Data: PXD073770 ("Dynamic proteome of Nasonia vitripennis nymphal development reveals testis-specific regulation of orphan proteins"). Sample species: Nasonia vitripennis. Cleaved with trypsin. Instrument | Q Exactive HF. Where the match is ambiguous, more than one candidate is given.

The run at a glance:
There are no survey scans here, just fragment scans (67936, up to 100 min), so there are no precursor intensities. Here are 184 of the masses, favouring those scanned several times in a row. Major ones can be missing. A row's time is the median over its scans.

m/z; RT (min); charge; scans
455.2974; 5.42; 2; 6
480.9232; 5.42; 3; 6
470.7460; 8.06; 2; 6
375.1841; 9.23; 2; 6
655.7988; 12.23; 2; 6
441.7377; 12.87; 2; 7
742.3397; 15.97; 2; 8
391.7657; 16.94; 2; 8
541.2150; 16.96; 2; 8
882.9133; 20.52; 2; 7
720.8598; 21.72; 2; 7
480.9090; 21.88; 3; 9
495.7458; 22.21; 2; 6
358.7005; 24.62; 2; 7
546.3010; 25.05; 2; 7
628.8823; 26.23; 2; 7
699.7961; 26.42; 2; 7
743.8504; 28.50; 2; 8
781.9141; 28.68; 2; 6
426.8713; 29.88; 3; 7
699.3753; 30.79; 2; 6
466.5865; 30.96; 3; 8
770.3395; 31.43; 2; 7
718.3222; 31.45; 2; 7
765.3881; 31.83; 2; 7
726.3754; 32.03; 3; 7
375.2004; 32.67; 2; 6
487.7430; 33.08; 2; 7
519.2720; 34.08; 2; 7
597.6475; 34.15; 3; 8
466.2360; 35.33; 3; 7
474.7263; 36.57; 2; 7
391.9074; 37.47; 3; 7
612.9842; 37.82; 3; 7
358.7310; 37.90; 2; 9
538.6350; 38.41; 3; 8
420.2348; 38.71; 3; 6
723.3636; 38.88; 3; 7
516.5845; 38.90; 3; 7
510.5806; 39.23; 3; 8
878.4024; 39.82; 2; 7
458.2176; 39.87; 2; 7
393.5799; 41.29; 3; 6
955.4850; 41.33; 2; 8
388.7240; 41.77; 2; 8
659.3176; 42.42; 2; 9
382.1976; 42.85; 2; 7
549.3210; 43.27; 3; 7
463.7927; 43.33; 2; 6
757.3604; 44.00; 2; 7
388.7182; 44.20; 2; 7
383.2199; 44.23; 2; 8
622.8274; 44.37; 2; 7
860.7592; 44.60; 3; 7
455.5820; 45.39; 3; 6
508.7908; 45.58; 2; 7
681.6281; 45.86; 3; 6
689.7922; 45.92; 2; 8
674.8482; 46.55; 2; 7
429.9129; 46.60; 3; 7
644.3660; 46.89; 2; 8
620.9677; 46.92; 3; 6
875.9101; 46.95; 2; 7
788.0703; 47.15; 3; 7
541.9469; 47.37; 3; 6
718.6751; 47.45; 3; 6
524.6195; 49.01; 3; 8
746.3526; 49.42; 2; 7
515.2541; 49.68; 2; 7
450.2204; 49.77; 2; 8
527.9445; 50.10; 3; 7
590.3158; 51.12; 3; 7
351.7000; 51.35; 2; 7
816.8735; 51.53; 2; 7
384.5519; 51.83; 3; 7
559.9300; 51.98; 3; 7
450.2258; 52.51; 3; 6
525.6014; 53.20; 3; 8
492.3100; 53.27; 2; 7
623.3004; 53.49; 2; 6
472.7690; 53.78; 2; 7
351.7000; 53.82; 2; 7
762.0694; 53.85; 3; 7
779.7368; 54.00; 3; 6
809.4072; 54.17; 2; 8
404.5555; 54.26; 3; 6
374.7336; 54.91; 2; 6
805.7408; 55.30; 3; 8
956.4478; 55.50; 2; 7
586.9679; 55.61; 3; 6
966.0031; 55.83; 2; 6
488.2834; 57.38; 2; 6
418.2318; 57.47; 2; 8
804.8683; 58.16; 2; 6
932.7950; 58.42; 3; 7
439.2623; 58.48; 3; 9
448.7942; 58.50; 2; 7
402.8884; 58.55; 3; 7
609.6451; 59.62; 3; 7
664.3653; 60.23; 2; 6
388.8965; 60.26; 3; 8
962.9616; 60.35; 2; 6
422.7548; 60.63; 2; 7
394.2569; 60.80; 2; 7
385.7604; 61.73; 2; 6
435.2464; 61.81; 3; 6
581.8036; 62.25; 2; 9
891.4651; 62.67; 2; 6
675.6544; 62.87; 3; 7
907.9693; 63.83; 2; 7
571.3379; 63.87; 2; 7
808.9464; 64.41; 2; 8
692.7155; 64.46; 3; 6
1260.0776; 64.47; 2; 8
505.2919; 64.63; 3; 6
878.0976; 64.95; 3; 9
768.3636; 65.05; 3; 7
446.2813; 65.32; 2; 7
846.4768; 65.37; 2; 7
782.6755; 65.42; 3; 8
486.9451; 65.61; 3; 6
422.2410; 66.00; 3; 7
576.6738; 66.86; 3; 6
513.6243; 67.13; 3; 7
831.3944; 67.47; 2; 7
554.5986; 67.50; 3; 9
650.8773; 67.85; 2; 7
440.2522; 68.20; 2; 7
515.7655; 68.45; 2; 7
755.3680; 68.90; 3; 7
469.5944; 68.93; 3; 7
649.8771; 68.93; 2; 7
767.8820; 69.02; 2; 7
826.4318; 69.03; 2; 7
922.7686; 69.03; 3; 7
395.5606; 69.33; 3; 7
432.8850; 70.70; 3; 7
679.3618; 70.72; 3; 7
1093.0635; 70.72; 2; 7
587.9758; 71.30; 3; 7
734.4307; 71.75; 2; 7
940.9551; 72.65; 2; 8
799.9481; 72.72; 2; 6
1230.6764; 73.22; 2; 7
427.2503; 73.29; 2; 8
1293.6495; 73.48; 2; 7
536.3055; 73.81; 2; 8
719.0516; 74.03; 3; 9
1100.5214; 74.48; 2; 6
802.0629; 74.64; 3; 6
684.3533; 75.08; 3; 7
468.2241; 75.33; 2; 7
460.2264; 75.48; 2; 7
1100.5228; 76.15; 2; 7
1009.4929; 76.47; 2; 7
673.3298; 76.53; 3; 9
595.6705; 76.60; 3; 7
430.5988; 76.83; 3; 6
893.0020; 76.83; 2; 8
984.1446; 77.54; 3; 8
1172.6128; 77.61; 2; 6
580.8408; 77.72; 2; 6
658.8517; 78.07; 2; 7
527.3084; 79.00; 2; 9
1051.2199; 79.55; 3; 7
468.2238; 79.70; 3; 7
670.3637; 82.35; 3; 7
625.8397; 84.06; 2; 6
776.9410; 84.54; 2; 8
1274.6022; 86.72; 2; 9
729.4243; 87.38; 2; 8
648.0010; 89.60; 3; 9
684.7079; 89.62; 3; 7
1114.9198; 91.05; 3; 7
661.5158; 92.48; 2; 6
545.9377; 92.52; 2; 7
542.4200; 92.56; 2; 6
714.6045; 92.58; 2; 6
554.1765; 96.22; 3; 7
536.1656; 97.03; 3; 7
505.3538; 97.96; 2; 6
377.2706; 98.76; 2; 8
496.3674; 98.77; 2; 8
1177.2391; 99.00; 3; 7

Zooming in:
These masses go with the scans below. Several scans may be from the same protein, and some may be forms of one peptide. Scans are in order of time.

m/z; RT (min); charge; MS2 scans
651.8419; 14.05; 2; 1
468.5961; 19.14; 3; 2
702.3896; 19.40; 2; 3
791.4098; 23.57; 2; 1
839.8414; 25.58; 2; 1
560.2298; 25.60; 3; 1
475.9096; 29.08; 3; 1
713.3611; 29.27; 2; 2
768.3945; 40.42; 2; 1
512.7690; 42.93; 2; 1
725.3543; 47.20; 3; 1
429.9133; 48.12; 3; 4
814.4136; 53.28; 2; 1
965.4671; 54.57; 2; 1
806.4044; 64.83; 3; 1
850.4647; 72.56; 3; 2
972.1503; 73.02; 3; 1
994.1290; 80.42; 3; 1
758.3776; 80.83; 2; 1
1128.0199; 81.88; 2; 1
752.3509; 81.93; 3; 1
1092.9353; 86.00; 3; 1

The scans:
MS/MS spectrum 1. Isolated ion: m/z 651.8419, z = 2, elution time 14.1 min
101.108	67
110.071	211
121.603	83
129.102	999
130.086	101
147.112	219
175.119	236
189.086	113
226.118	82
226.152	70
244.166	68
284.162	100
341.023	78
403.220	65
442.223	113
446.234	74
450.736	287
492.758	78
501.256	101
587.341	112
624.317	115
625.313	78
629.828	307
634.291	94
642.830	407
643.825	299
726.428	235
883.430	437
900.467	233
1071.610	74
Assignment: no peptide assigned

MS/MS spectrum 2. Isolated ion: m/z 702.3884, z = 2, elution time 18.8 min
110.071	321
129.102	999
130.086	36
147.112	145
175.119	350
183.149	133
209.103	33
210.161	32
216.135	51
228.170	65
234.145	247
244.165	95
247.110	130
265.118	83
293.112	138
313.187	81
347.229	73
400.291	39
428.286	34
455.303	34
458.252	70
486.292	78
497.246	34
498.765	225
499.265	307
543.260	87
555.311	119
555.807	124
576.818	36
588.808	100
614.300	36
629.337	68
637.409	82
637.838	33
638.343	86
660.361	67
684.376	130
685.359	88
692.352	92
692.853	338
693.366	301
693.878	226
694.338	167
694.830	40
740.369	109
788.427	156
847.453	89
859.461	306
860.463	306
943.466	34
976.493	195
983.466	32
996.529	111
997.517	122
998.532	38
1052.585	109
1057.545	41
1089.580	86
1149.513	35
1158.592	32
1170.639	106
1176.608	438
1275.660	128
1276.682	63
Assignment: KVSIEEENKLSK, confident
Annotated peaks:
y1-H2O	129.102
y1-NH3	130.086
y1	147.112
b2-H2O	210.161
y2-H2O	216.135
b2	228.170
y2	234.145
y3	347.229
a4	400.291
b4	428.286
b10-H2O 2+	576.818
y10 2+	588.808
b11 2+	629.337
y11 2+	638.343
precursor-NH3 2+	693.878
y7	847.453
y8	976.493
b9	1057.545
y9	1089.580
y10-H2O	1158.592
b10	1170.639
y10	1176.608

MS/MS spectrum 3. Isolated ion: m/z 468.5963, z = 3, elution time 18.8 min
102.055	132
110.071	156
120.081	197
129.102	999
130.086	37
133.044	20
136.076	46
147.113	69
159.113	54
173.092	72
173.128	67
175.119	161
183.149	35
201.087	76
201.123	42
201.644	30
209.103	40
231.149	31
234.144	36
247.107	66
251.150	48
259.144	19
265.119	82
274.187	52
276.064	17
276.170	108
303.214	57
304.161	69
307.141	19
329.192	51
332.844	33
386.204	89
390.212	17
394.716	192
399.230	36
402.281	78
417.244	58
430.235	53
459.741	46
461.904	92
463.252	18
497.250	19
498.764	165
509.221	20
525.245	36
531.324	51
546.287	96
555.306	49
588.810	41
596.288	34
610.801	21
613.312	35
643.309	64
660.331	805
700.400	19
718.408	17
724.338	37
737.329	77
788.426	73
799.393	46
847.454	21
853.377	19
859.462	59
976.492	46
The same neutral mass as scan 2, at another charge and at about the same time. The peaks in common include scan 2's y1, y2, y7, y8 and y10 2+.
Assignment: KVSIEEENKLSK, fairly confident
Annotated peaks:
immonium E	102.055
y1-H2O	129.102
y1-NH3	130.086
y1	147.113
y2	234.144
y10 2+	588.810
y6-H2O	700.400
y6	718.408
y7	847.454
y8	976.492
Probably mixed in: EYLHAQEEVKR, 3+, precursor 467.91. Ions: y1 175.119, y2 303.214, y3 402.281, y4 531.324, y6 788.426, y7 859.462

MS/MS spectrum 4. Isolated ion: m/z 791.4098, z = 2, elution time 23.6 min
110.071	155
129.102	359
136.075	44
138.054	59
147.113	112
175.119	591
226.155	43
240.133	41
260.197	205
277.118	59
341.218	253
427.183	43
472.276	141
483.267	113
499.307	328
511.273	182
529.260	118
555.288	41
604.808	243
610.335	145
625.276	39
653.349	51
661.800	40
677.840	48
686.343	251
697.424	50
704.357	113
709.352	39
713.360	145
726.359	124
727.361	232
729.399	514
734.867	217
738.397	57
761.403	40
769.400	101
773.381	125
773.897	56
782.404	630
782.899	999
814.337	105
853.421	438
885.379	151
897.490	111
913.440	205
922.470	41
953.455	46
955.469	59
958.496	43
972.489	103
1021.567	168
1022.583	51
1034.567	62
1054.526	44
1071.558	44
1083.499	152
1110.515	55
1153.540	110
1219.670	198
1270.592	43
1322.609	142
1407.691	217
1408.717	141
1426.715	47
Assignment: LPYHVQDTEPARR, confident
Annotated peaks:
immonium H	110.071
immonium Y	136.075
y1	175.119
y4	499.307
b4	511.273
y10 2+	604.808
b5	610.335
y11-NH3 2+	677.840
y11 2+	686.343
b12 2+	704.357
y12-NH3 2+	726.359
y6	729.399
y12 2+	734.867
b6	738.397
precursor-H2O 2+	782.404
precursor-NH3 2+	782.899
b7	853.421
y8-NH3	955.469
y8	972.489
y9-NH3	1054.526
y9	1071.558
b9	1083.499
b12	1407.691
Probably mixed in: KEEAAPTPEAEPTPEKQPTPPK, 3+, precursor 791.40. Ions: y1 147.113, y3 341.218, b5 529.260, b7 727.361, b9 953.455, y9 1021.567, b11 1153.540, y11 1219.670

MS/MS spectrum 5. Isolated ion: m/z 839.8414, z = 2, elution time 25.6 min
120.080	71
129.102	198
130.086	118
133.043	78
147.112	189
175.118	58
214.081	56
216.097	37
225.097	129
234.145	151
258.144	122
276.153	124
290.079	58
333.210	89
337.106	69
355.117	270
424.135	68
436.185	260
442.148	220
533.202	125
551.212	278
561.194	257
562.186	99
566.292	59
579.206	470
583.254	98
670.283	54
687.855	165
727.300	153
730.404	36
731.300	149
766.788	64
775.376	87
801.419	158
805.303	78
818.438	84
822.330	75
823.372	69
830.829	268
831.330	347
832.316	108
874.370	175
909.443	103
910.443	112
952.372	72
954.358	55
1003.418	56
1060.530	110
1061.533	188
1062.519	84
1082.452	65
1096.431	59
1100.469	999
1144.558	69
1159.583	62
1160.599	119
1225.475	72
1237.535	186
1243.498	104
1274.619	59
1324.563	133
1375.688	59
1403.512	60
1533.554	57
Assignment: C(cam)GHSHPEFGSFC(cam)EK, confident
Annotated peaks:
immonium F	120.080
y1-H2O	129.102
y1-NH3	130.086
a1	133.043
y1	147.112
internal HS	225.097
y2-H2O	258.144
y2	276.153
internal C(cam)E	290.079
b3-H2O	337.106
b3	355.117
b4-H2O	424.135
y3	436.185
b4	442.148
a5	551.212
b5-H2O	561.194
b5	579.206
y4	583.254
y5	670.283
y6	727.300
y12 2+	731.300
b13 2+	766.788
b7	805.303
precursor-H2O 2+	830.829
precursor-NH3 2+	831.330
y7	874.370
b8	952.372
y8	1003.418
y9-H2O	1082.452
b10	1096.431
y9	1100.469
b11-H2O	1225.475
y10	1237.535
b11	1243.498
y11	1324.563
b12	1403.512

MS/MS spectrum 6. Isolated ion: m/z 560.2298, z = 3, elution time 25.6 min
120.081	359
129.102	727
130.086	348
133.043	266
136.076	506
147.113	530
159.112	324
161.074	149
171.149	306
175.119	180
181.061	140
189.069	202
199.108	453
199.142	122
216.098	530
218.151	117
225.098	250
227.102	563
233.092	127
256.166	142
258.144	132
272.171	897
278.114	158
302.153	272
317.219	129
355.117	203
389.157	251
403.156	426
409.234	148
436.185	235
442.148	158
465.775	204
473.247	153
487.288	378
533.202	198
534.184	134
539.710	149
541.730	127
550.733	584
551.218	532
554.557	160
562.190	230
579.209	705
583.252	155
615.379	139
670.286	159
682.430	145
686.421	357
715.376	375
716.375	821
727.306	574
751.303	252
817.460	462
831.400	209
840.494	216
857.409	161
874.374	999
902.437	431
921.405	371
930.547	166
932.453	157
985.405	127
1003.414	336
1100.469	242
Same neutral mass as scan 5, at another charge and at about the same time. Shared peaks include that scan's y1, y3, y4, y5, y6, y7, y8 and y9.
Assignment: C(cam)GHSHPEFGSFC(cam)EK, confident
Annotated peaks:
immonium F	120.081
y1-H2O	129.102
y1-NH3	130.086
a1	133.043
y1	147.113
y2-H2O	258.144
b3	355.117
b7 2+	403.156
y3	436.185
b4	442.148
b10-H2O 2+	539.710
y9-H2O 2+	541.730
y9 2+	550.733
precursor-NH3 3+	554.557
b5	579.209
y4	583.252
y5	670.286
y6	727.306
y13-NH3 2+	751.303
y7	874.374
y8-H2O	985.405
y8	1003.414
y9	1100.469
Probably mixed in: GMIMAKPGSVK, 2+, precursor 559.81. Ions: b2 189.069, b3 302.153, y5 487.288, y6 615.379, y7 686.421, y8 817.460, y9 930.547

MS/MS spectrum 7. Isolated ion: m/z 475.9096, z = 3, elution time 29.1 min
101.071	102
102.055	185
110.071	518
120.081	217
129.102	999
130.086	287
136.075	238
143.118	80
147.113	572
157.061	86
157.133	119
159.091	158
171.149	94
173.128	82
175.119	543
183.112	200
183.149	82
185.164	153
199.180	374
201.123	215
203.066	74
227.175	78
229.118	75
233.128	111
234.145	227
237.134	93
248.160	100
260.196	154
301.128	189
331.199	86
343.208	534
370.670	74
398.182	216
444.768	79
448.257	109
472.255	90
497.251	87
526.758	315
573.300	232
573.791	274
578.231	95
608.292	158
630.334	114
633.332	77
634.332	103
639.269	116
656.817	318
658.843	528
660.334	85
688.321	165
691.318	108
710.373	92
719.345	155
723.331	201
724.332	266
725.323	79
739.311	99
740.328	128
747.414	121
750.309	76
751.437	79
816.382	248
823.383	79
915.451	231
Relative to scan 4, this peptide measures about 156.10 Da lighter. Recurring here: scan 4's y1. Shifted by that mass, divided by the ion's charge: scan 4's y4 to 343.208 (y3 here), y6 to 573.300 (y5 here), y8 to 816.382 (y7 here), y9 to 915.451 (y8 here), y10 2+ to 526.758 (y9 2+ here).
Assignment: LPYHVQDTEPAR, confident
Annotated peaks:
immonium Q	101.071
immonium E	102.055
immonium H	110.071
immonium Y	136.075
y1	175.119
a2	183.149
y3	343.208
internal PYH	398.182
y4	472.255
internal PYHV	497.251
y9 2+	526.758
y5	573.300
y10 2+	608.292
y11 2+	656.817
y6	688.321
y7	816.382
y8	915.451

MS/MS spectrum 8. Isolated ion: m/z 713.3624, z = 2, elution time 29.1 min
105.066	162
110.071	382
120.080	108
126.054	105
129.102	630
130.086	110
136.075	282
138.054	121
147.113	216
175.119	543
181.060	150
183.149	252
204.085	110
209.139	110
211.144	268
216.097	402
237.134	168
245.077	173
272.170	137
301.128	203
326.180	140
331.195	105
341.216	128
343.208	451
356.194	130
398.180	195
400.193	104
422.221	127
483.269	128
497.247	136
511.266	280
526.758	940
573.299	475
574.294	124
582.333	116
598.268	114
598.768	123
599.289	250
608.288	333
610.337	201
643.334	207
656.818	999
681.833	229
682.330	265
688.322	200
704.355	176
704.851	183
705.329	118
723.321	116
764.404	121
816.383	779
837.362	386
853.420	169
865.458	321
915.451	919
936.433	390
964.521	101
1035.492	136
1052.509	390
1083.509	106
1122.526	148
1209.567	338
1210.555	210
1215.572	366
Same neutral mass as scan 7, at another charge and at about the same time. Shared peaks include that scan's y3, y5, y6, y7, y8, y9 2+, y10 2+ and y11 2+.
Assignment: LPYHVQDTEPAR, confident
Annotated peaks:
immonium H	110.071
immonium Y	136.075
y1	175.119
a2	183.149
internal HV-CO	209.139
b2	211.144
internal HV	237.134
internal YH	301.128
y3-NH3	326.180
y3	343.208
b3-H2O	356.194
internal PYH	398.180
a4	483.269
internal PYHV	497.247
b4	511.266
y9 2+	526.758
y5	573.299
y10-H2O 2+	599.289
y10 2+	608.288
b5	610.337
y11 2+	656.818
y6	688.322
precursor-H2O 2+	704.355
precursor-NH3 2+	704.851
y7	816.383
b7	853.420
y8	915.451
y9-NH3	1035.492
y9	1052.509
b9	1083.509
y10	1215.572

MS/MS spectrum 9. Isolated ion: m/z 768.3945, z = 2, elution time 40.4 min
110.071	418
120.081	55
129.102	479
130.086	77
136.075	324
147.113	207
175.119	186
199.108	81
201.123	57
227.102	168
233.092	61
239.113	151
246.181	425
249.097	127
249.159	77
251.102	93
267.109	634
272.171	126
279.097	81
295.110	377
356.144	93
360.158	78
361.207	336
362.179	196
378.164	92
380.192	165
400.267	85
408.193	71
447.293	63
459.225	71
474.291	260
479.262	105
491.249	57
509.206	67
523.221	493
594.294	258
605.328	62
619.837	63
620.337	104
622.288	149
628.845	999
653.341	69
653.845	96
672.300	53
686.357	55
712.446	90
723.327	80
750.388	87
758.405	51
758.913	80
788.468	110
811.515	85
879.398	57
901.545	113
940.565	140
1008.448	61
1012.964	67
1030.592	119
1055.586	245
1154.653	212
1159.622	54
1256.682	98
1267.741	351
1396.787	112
Assignment: YDPEELNNIATKK picked at isotope +1, confident
Annotated peaks:
y1-H2O	129.102
y1-NH3	130.086
immonium Y	136.075
y1	147.113
a2	251.102
b2	279.097
internal PEE	356.144
y4	447.293
y11-H2O 2+	619.837
y11-NH3 2+	620.337
y11 2+	628.845
y12 2+	686.357
y7	788.468
y8	901.545
y9	1030.592
y10	1159.622
y11	1256.682

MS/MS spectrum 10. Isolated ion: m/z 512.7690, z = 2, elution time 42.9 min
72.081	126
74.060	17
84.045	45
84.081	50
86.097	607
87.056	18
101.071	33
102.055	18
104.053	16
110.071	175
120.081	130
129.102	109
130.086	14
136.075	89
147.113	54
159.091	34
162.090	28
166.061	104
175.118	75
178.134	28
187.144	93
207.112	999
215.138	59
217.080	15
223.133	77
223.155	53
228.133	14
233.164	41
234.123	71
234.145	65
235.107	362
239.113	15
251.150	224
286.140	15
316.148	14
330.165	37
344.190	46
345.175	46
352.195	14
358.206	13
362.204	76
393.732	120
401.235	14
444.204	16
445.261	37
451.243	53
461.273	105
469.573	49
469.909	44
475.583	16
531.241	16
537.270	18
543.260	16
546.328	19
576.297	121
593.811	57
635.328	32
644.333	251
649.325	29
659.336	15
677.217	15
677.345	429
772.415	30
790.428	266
Assignment: SFITDVQSK, confident
Annotated peaks:
immonium V	72.081
immonium T	74.060
immonium Q-NH3	84.045
immonium K-NH3	84.081
immonium L/I	86.097
immonium Q	101.071
immonium F	120.081
y1-H2O	129.102
y1-NH3	130.086
y1	147.113
internal IT-CO	187.144
a2	207.112
internal IT	215.138
internal TD	217.080
internal VQ	228.133
y2	234.145
b2	235.107
internal TDV	316.148
internal ITD	330.165
y3-H2O	344.190
y3-NH3	345.175
y3	362.204
y4	461.273
y5	576.297
y6-H2O	659.336
y6	677.345
y7-H2O	772.415
y7	790.428

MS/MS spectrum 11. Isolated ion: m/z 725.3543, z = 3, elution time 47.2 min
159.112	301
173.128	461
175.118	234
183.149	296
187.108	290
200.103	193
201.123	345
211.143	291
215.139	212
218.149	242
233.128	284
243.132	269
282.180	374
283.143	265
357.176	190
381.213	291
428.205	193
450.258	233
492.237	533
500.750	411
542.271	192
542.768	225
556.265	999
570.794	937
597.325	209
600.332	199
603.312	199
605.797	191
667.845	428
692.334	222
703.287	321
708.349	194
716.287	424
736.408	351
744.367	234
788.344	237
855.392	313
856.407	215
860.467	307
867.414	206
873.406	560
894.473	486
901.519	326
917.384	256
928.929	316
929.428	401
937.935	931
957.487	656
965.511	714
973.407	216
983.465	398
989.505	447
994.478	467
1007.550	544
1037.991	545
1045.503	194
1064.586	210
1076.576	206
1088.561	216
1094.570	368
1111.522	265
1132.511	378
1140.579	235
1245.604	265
Assignment: VSIEEENKLSKEYEDYAK, confident
Annotated peaks:
a2	159.112
b2	187.108
y2-NH3	201.123
y2	218.149
b3-H2O	282.180
y3	381.213
y17 3+	692.334
y12 2+	744.367
y6	788.344
y14 2+	873.406
y7	917.384
y15-H2O 2+	928.929
y15-NH3 2+	929.428
y15 2+	937.935
y16 2+	994.478
y17 2+	1037.991
y9	1132.511
y10	1245.604
Probably mixed in: RGHVFEEQQVAGTPM(ox)FVVK, 3+, precursor 725.70. Ions: b4 450.258, b5 597.325, y6 736.408, y8 894.473, y9 965.511, b8 983.465, y10 1064.586, b9 1111.522

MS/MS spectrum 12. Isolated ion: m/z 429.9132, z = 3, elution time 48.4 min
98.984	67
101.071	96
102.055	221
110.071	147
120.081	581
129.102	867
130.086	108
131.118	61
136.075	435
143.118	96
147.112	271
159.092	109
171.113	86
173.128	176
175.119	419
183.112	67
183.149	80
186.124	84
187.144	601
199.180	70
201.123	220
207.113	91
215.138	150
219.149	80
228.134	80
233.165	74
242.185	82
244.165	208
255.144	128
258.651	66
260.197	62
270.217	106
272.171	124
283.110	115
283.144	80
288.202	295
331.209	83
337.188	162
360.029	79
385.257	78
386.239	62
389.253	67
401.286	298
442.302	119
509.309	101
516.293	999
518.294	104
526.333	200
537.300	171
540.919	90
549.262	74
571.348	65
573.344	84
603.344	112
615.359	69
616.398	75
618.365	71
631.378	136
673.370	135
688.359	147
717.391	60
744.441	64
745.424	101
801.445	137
Assignment: TLSGKLDEIVGR, fairly confident
Annotated peaks:
immonium E	102.055
y1	175.119
a2	187.144
b2	215.138
y3	331.209
y10 2+	537.300
y6	688.359
y7	801.445
Probably mixed in: KLAVNM(ox)VPFPR, 3+, precursor 429.91. Ions: b2 242.185, y2 272.171, y4 516.293, b5 526.333, y5 615.359, b6 673.370

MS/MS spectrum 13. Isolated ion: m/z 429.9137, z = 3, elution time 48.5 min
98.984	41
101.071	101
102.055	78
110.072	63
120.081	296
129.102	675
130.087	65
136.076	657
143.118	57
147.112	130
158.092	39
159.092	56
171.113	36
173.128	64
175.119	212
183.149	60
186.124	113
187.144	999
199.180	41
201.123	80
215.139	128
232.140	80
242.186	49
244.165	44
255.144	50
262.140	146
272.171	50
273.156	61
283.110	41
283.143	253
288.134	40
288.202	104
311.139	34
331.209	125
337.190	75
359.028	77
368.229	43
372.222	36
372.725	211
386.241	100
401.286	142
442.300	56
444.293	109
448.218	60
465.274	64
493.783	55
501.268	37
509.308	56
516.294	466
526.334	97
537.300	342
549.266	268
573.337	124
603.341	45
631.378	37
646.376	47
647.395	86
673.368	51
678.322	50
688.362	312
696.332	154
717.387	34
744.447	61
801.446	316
Same precursor as scan 12 and at about the same time. Recurring here: scan 12's b2, y1, y3, y6, y7 and y10 2+.
Assignment: TLSGKLDEIVGR, confident
Annotated peaks:
immonium E	102.055
y1-NH3	158.092
y1	175.119
a2	187.144
b2	215.139
y2	232.140
internal SGK-H2O	255.144
internal SGK	273.156
y3	331.209
internal LSGK	386.241
y4	444.293
y8 2+	465.274
y9 2+	493.783
y10 2+	537.300
y5	573.337
y6	688.362
y7	801.446

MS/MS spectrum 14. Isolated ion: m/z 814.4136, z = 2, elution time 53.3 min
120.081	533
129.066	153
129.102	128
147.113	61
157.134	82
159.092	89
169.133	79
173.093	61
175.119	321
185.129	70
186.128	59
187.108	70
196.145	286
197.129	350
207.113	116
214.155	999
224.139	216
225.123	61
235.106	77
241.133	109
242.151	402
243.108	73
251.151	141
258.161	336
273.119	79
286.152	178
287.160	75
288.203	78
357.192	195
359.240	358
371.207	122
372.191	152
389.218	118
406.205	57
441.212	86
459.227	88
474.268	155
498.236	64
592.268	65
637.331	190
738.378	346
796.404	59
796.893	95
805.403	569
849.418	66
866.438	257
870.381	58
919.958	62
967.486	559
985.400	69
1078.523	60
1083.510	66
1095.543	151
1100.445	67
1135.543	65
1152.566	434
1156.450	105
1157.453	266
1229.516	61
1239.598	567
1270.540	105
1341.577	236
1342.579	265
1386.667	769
Assignment: QIFSGQTQTYDAIR, fairly confident
Annotated peaks:
immonium F	120.081
internal AI-CO	157.134
y1	175.119
internal AI	185.129
internal FS-CO	207.113
a2	214.155
b2-H2O	224.139
b2-NH3	225.123
internal FS	235.106
b2	242.151
internal SGQ	273.119
y2	288.203
y3	359.240
b3-H2O	371.207
b3-NH3	372.191
b3	389.218
b4-NH3	459.227
y4	474.268
y5	637.331
y6	738.378
precursor-H2O 2+	805.403
y7-NH3	849.418
y7	866.438
y8	967.486
y9-NH3	1078.523
y9	1095.543
y10-NH3	1135.543
y10	1152.566
y11	1239.598
y12	1386.667
Probably mixed in: WVAIGDDNYGEGSSR, 2+, precursor 813.36. Ions: b3 357.192, y4 406.205, y6 592.268, y11 1156.450

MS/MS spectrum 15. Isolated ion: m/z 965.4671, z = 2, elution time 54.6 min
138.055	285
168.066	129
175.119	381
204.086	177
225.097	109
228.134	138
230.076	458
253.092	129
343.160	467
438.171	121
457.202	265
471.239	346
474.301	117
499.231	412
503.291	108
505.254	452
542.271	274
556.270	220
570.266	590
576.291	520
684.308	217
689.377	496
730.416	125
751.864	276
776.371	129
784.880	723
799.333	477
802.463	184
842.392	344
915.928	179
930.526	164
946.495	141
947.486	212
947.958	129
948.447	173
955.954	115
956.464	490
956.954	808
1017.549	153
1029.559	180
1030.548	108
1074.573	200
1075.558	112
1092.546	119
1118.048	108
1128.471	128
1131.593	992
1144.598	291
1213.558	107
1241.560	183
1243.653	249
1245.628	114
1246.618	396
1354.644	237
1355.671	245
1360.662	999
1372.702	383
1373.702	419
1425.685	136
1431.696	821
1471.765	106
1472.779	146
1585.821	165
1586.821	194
Assignment: VFDHANDGGSQILAGC(cam)LR, confident
Annotated peaks:
y1	175.119
internal DH-CO	225.097
internal ND	230.076
internal DH	253.092
internal DHAN	438.171
b4	499.231
y4	505.254
a5	542.271
b5	570.266
y5	576.291
b6	684.308
y6	689.377
y15-NH3 2+	776.371
y15 2+	784.880
b7	799.333
y7	802.463
y16 2+	842.392
y17 2+	915.928
y8	930.526
precursor-H2O 2+	956.464
precursor-NH3 2+	956.954
y9	1017.549
y10	1074.573
b11	1128.471
y11	1131.593
a12	1213.558
b12	1241.560
y12	1246.618
b13	1354.644
y13	1360.662
b14	1425.685
y14	1431.696

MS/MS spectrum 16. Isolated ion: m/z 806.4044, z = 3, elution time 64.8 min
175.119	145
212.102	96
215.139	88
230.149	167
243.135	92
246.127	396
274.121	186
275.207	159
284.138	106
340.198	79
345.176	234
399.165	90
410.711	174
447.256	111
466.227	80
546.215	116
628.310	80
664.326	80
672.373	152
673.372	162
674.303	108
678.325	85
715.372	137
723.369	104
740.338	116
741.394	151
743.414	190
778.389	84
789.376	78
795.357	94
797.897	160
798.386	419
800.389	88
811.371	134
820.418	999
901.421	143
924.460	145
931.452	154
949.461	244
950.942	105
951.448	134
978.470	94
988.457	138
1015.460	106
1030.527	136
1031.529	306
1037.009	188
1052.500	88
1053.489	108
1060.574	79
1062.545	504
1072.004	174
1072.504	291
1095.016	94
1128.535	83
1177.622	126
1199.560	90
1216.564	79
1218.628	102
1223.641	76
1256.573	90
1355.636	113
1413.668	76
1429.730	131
Assignment: TKDPWLC(cam)SPNGVLEPFEGDKK, fairly confident
Annotated peaks:
internal PN	212.102
internal LE-CO	215.139
b2	230.149
internal LE	243.135
y2	275.207
internal PW	284.138
b3	345.176
internal DPW	399.165
y7 2+	410.711
y4	447.256
y8-H2O 2+	466.227
internal PFEGD	546.215
b5	628.310
b12 2+	678.325
y13 2+	715.372
y6	723.369
b6	741.394
precursor-H2O 3+	800.389
y7	820.418
b7	901.421
y8-H2O	931.452
y8	949.461
b8	988.457
y18 2+	1037.009
y9	1062.545
b19 2+	1072.004
b19 2+ iso1	1072.504
b10	1199.560
y11	1218.628
b11	1256.573
b12	1355.636
y13	1429.730
Probably mixed in: C(cam)ILESEEPNKYELAYEC(cam)LR, 3+, precursor 806.04. Ions: y1 175.119, b2 274.121, y5 740.338, y6 811.371, y7 924.460, y9 1216.564

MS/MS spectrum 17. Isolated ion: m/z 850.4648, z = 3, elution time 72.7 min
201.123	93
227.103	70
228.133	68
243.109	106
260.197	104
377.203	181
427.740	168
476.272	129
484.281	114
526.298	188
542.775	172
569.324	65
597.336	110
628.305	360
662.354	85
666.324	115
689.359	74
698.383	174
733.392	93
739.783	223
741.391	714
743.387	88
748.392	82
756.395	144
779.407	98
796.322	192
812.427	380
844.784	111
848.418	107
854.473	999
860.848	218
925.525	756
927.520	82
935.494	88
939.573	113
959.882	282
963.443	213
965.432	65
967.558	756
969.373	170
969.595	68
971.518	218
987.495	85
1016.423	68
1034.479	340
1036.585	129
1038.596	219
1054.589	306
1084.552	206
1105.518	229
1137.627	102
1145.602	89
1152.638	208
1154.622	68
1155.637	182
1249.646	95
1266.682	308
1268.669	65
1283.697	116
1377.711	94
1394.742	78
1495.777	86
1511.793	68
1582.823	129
Assignment: RQEVDILLSTQNNILNTAHEIK, confident
Annotated peaks:
internal LS	201.123
internal NI	228.133
internal QN	243.109
y2	260.197
b7 2+	427.740
b8 2+	484.281
y4	526.298
y5	597.336
b5	628.305
y12-NH3 2+	689.359
y6	698.383
b6	741.391
y13 2+	748.392
b13 2+	756.395
y7	812.427
precursor-NH3 3+	844.784
b7	854.473
b8	967.558
b9-H2O	1036.585
y9	1038.596
b9	1054.589
b10-H2O	1137.627
b20 2+	1145.602
y10	1152.638
b10	1155.637
y11-NH3	1249.646
y11	1266.682
b11	1283.697
y12-NH3	1377.711
y12	1394.742
y13	1495.777
b13	1511.793
y14	1582.823

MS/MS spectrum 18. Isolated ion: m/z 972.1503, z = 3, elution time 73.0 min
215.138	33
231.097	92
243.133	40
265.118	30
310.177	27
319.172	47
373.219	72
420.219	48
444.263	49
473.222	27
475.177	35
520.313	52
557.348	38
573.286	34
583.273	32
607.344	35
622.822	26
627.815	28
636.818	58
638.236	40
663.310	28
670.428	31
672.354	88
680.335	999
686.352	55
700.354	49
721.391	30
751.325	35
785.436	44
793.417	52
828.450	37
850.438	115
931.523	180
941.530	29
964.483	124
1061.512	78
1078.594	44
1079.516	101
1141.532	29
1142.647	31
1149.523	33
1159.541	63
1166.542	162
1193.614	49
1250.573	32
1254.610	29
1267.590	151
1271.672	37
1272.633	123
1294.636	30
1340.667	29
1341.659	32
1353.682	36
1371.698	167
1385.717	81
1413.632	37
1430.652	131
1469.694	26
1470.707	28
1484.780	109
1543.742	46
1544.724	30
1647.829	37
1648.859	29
Assignment: ELETAGVKDDTLVIYTSDNGIPYTSGR, confident
Annotated peaks:
a2	215.138
internal ET	231.097
b2	243.133
internal YT	265.118
y3	319.172
y4	420.219
b4	473.222
b12-H2O 2+	627.815
b12 2+	636.818
y6-NH3	663.310
a7	672.354
y6	680.335
b13 2+	686.352
b7	700.354
y7	793.417
b8	828.450
y8	850.438
y9	964.483
b20 2+	1061.512
y10	1079.516
b11-H2O	1141.532
y11-NH3	1149.523
b11	1159.541
y11	1166.542
y12-NH3	1250.573
b12-H2O	1254.610
y12	1267.590
b12	1272.633
b13-H2O	1353.682
b13	1371.698
y13-NH3	1413.632
y13	1430.652
b14	1484.780
y14	1543.742
b15	1647.829
Probably mixed in: IDTNINEC(cam)QALILAPTR, 2+, precursor 971.51. Ions: y3 373.219, y6 670.428, y11 1271.672, y12 1385.717

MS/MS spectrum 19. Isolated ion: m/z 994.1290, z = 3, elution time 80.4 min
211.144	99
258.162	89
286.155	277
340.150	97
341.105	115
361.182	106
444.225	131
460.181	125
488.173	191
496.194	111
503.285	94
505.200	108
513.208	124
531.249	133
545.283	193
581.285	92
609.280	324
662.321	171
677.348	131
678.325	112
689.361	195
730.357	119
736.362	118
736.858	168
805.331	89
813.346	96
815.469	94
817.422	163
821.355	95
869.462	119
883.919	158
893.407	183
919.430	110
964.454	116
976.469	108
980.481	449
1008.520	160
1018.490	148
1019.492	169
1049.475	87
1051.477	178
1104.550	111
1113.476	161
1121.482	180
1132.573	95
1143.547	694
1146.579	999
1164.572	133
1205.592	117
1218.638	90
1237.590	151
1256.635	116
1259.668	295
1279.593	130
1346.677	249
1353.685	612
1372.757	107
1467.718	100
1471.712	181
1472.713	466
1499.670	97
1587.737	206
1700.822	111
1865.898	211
Assignment: FGNGEPGM(ox)GHIPDWNPIYYQWEQVK picked at isotope +2, leaning; FGNGEP(ox)GMGHIPDWNPIYYQWEQVK picked at isotope +2, doubtful
These differ only in where the modification sits.
Annotated peaks for the first candidate:
b5-NH3	488.173
y4	503.285
b5	505.200
internal PDWN	513.208
internal PGM(ox)GHI	609.280
y10 2+	677.348
y5	689.361
b15 2+	813.346
y6	817.422
y7	980.481
b11-CH4SO	1049.475
b11	1113.476
y8	1143.547
y20-CH4SO 2+	1205.592
y20 2+	1237.590
y9	1256.635
y10	1353.685
y11	1467.718
y14	1865.898

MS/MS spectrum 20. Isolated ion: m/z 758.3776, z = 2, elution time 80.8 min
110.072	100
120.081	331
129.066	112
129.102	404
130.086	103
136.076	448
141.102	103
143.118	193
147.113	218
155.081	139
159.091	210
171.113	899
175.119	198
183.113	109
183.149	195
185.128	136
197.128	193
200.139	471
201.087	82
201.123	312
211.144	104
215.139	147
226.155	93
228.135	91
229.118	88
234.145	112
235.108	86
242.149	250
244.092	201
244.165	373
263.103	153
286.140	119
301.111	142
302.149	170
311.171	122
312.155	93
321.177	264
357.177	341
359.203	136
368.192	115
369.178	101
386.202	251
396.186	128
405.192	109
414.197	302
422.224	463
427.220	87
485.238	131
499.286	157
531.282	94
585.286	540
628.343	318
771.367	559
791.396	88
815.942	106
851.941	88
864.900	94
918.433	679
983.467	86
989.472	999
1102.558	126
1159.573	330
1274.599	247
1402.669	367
Assignment: IGADGLAFWYTSSK, confident
Annotated peaks:
immonium F	120.081
internal GA	129.066
y1-H2O	129.102
y1-NH3	130.086
immonium Y	136.076
a2	143.118
y1	147.113
immonium W	159.091
b2	171.113
internal LA	185.128
y2	234.145
b3	242.149
internal GAD	244.092
internal DGL	286.140
internal GADG	301.111
y3	321.177
b4	357.177
a5	386.202
b5-H2O	396.186
internal AFW	405.192
b5	414.197
y4	422.224
y5	585.286
y6	771.367
y7	918.433
y8	989.472
y9	1102.558
y10	1159.573
y11	1274.599
y13	1402.669

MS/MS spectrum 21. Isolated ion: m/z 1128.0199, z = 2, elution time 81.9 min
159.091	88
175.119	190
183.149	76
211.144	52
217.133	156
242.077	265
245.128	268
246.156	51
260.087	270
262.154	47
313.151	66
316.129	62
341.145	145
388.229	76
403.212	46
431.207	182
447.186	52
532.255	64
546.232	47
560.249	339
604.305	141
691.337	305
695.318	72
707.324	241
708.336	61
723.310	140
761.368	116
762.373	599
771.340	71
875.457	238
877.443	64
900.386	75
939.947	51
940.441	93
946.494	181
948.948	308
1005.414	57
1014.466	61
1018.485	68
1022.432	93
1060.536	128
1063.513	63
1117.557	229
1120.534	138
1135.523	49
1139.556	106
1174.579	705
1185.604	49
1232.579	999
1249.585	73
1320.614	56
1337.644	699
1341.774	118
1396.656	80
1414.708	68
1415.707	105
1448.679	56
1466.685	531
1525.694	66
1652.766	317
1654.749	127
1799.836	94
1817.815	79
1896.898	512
Assignment: DGSVPFWEYGGNAIASSENVR, confident
Annotated peaks:
immonium W	159.091
y1	175.119
internal PF-CO	217.133
b3-H2O	242.077
internal PF	245.128
b3	260.087
internal WE	316.129
b4-H2O	341.145
y3	388.229
internal PFW	431.207
internal PFWE	560.249
y5	604.305
y6	691.337
internal PFWEY	723.310
y7	762.373
b7-H2O	771.340
y8	875.457
b8-H2O	900.386
y17-H2O 2+	939.947
y17-NH3 2+	940.441
y9	946.494
y17 2+	948.948
y10	1060.536
y11	1117.557
y12	1174.579
y13-NH3	1320.614
y13	1337.644
y14-H2O	1448.679
y14	1466.685
y15	1652.766
y16	1799.836
y17	1896.898

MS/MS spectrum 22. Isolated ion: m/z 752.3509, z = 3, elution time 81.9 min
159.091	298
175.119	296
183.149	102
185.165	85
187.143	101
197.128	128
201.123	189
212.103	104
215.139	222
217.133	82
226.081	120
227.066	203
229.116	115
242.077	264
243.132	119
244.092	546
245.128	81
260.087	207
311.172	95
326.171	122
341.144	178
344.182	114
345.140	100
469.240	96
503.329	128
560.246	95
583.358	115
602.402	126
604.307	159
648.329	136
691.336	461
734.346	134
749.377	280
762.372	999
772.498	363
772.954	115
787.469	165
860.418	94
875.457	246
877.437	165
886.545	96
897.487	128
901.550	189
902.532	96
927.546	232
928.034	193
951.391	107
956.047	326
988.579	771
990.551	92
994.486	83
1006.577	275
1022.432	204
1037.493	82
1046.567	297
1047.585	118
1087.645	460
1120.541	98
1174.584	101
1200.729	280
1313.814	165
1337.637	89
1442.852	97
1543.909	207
Same neutral mass as scan 21, at another charge and at about the same time. Shared peaks include scan 21's b3, y1, y5, y6, y7, y8, y12 and y13.
Assignment: DGSVPFWEYGGNAIASSENVR, fairly confident
Annotated peaks:
immonium W	159.091
y1	175.119
b3-H2O	242.077
b3	260.087
b4-H2O	341.144
internal PFWE	560.246
y5	604.307
y6	691.336
y7	762.372
y8	875.457
y12	1174.584
y13	1337.637
Probably mixed in: DQTGPNVTELLVSEGLVTVKR, 3+, precursor 752.42. Ions: b2 244.092, b3 345.140, y4 503.329, y7 772.498, y8 901.550, y9 988.579, y10 1087.645, y11 1200.729, y12 1313.814, y13 1442.852, y14 1543.909

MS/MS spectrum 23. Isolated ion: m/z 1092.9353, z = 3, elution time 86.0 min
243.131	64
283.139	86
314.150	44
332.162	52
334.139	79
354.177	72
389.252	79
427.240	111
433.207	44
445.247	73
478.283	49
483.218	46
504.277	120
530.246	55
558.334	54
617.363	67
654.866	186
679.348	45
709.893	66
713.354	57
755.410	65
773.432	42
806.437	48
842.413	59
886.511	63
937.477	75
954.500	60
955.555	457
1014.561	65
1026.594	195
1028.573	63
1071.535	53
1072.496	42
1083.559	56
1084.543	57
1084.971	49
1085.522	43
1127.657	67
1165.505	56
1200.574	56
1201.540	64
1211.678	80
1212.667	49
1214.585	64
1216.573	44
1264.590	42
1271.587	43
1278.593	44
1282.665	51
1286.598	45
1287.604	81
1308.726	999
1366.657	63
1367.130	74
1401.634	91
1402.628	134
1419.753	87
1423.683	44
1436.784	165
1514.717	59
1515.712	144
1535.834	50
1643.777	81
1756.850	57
Assignment: MLSLISQIQLGGVQTGNVQPGQAPQLIDTIR picked at isotope +1, fairly confident
Annotated peaks:
internal QPG	283.139
b3-H2O	314.150
b3	332.162
internal PGQA	354.177
y3	389.252
b4-H2O	427.240
b4	445.247
y8 2+	478.283
y4	504.277
b5	558.334
y5	617.363
y12 2+	654.866
y13-H2O 2+	709.893
b7-H2O	755.410
b7	773.432
b8	886.511
y8	955.555
b9	1014.561
y9	1026.594
b10	1127.657
y11	1211.678
y12	1308.726
y13-NH3	1419.753
y13	1436.784
y14	1535.834

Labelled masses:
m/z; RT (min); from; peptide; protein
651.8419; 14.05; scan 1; unknown; -
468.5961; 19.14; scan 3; KVSIEEENKLSK; L-type lectin-like domain-containing protein (A0A7M7QLK1)
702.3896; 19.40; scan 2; KVSIEEENKLSK; L-type lectin-like domain-containing protein (A0A7M7QLK1)
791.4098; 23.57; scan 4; LPYHVQDTEPARR; N-sulfoglucosamine sulfohydrolase (A0A7M7GF08)
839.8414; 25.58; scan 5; C(cam)GHSHPEFGSFC(cam)EK; N-sulfoglucosamine sulfohydrolase (A0A7M7GF08)
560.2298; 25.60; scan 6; C(cam)GHSHPEFGSFC(cam)EK; N-sulfoglucosamine sulfohydrolase (A0A7M7GF08)
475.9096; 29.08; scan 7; LPYHVQDTEPAR; N-sulfoglucosamine sulfohydrolase (A0A7M7GF08)
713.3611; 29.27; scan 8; LPYHVQDTEPAR; N-sulfoglucosamine sulfohydrolase (A0A7M7GF08)
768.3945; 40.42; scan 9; YDPEELNNIATKK picked at isotope +1; N-sulfoglucosamine sulfohydrolase (A0A7M7GF08)
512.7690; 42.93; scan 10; SFITDVQSK; L-type lectin-like domain-containing protein (A0A7M7QLK1)
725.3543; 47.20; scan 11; VSIEEENKLSKEYEDYAK; L-type lectin-like domain-containing protein (A0A7M7QLK1)
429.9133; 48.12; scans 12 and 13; TLSGKLDEIVGR; L-type lectin-like domain-containing protein (A0A7M7QLK1)
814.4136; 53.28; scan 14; QIFSGQTQTYDAIR; L-type lectin-like domain-containing protein (A0A7M7QLK1)
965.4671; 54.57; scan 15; VFDHANDGGSQILAGC(cam)LR; L-type lectin-like domain-containing protein (A0A7M7QLK1)
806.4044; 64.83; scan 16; TKDPWLC(cam)SPNGVLEPFEGDKK; N-sulfoglucosamine sulfohydrolase (A0A7M7GF08)
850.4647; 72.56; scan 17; RQEVDILLSTQNNILNTAHEIK; L-type lectin-like domain-containing protein (A0A7M7QLK1)
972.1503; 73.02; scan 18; ELETAGVKDDTLVIYTSDNGIPYTSGR; N-sulfoglucosamine sulfohydrolase (A0A7M7GF08)
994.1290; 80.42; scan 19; FGNGEPGM(ox)GHIPDWNPIYYQWEQVK picked at isotope +2 (site uncertain); N-sulfoglucosamine sulfohydrolase (A0A7M7GF08)
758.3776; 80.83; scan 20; IGADGLAFWYTSSK; L-type lectin-like domain-containing protein (A0A7M7QLK1)
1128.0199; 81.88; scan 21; DGSVPFWEYGGNAIASSENVR; L-type lectin-like domain-containing protein (A0A7M7QLK1)
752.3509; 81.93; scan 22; DGSVPFWEYGGNAIASSENVR; L-type lectin-like domain-containing protein (A0A7M7QLK1)
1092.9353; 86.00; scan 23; MLSLISQIQLGGVQTGNVQPGQAPQLIDTIR picked at isotope +1; L-type lectin-like domain-containing protein (A0A7M7QLK1)

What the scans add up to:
- Scans 2, 3, 10, 11, 12, 13, 14, 15, 17, 20, 21, 22 and 23: 10 peptides of L-type lectin-like domain-containing protein (A0A7M7QLK1). These scans cover residues 47-67, 104-117, 162-179, 266-284, 321-346 and 350-411 of its 505 residues.
- Scans 4, 5, 6, 7, 8, 9, 16, 18 and 19: 7 peptides of N-sulfoglucosamine sulfohydrolase (100119668, A0A7M7GF08). These scans cover residues 186-237, 259-285, 448-460 and 480-500 of its 510 residues.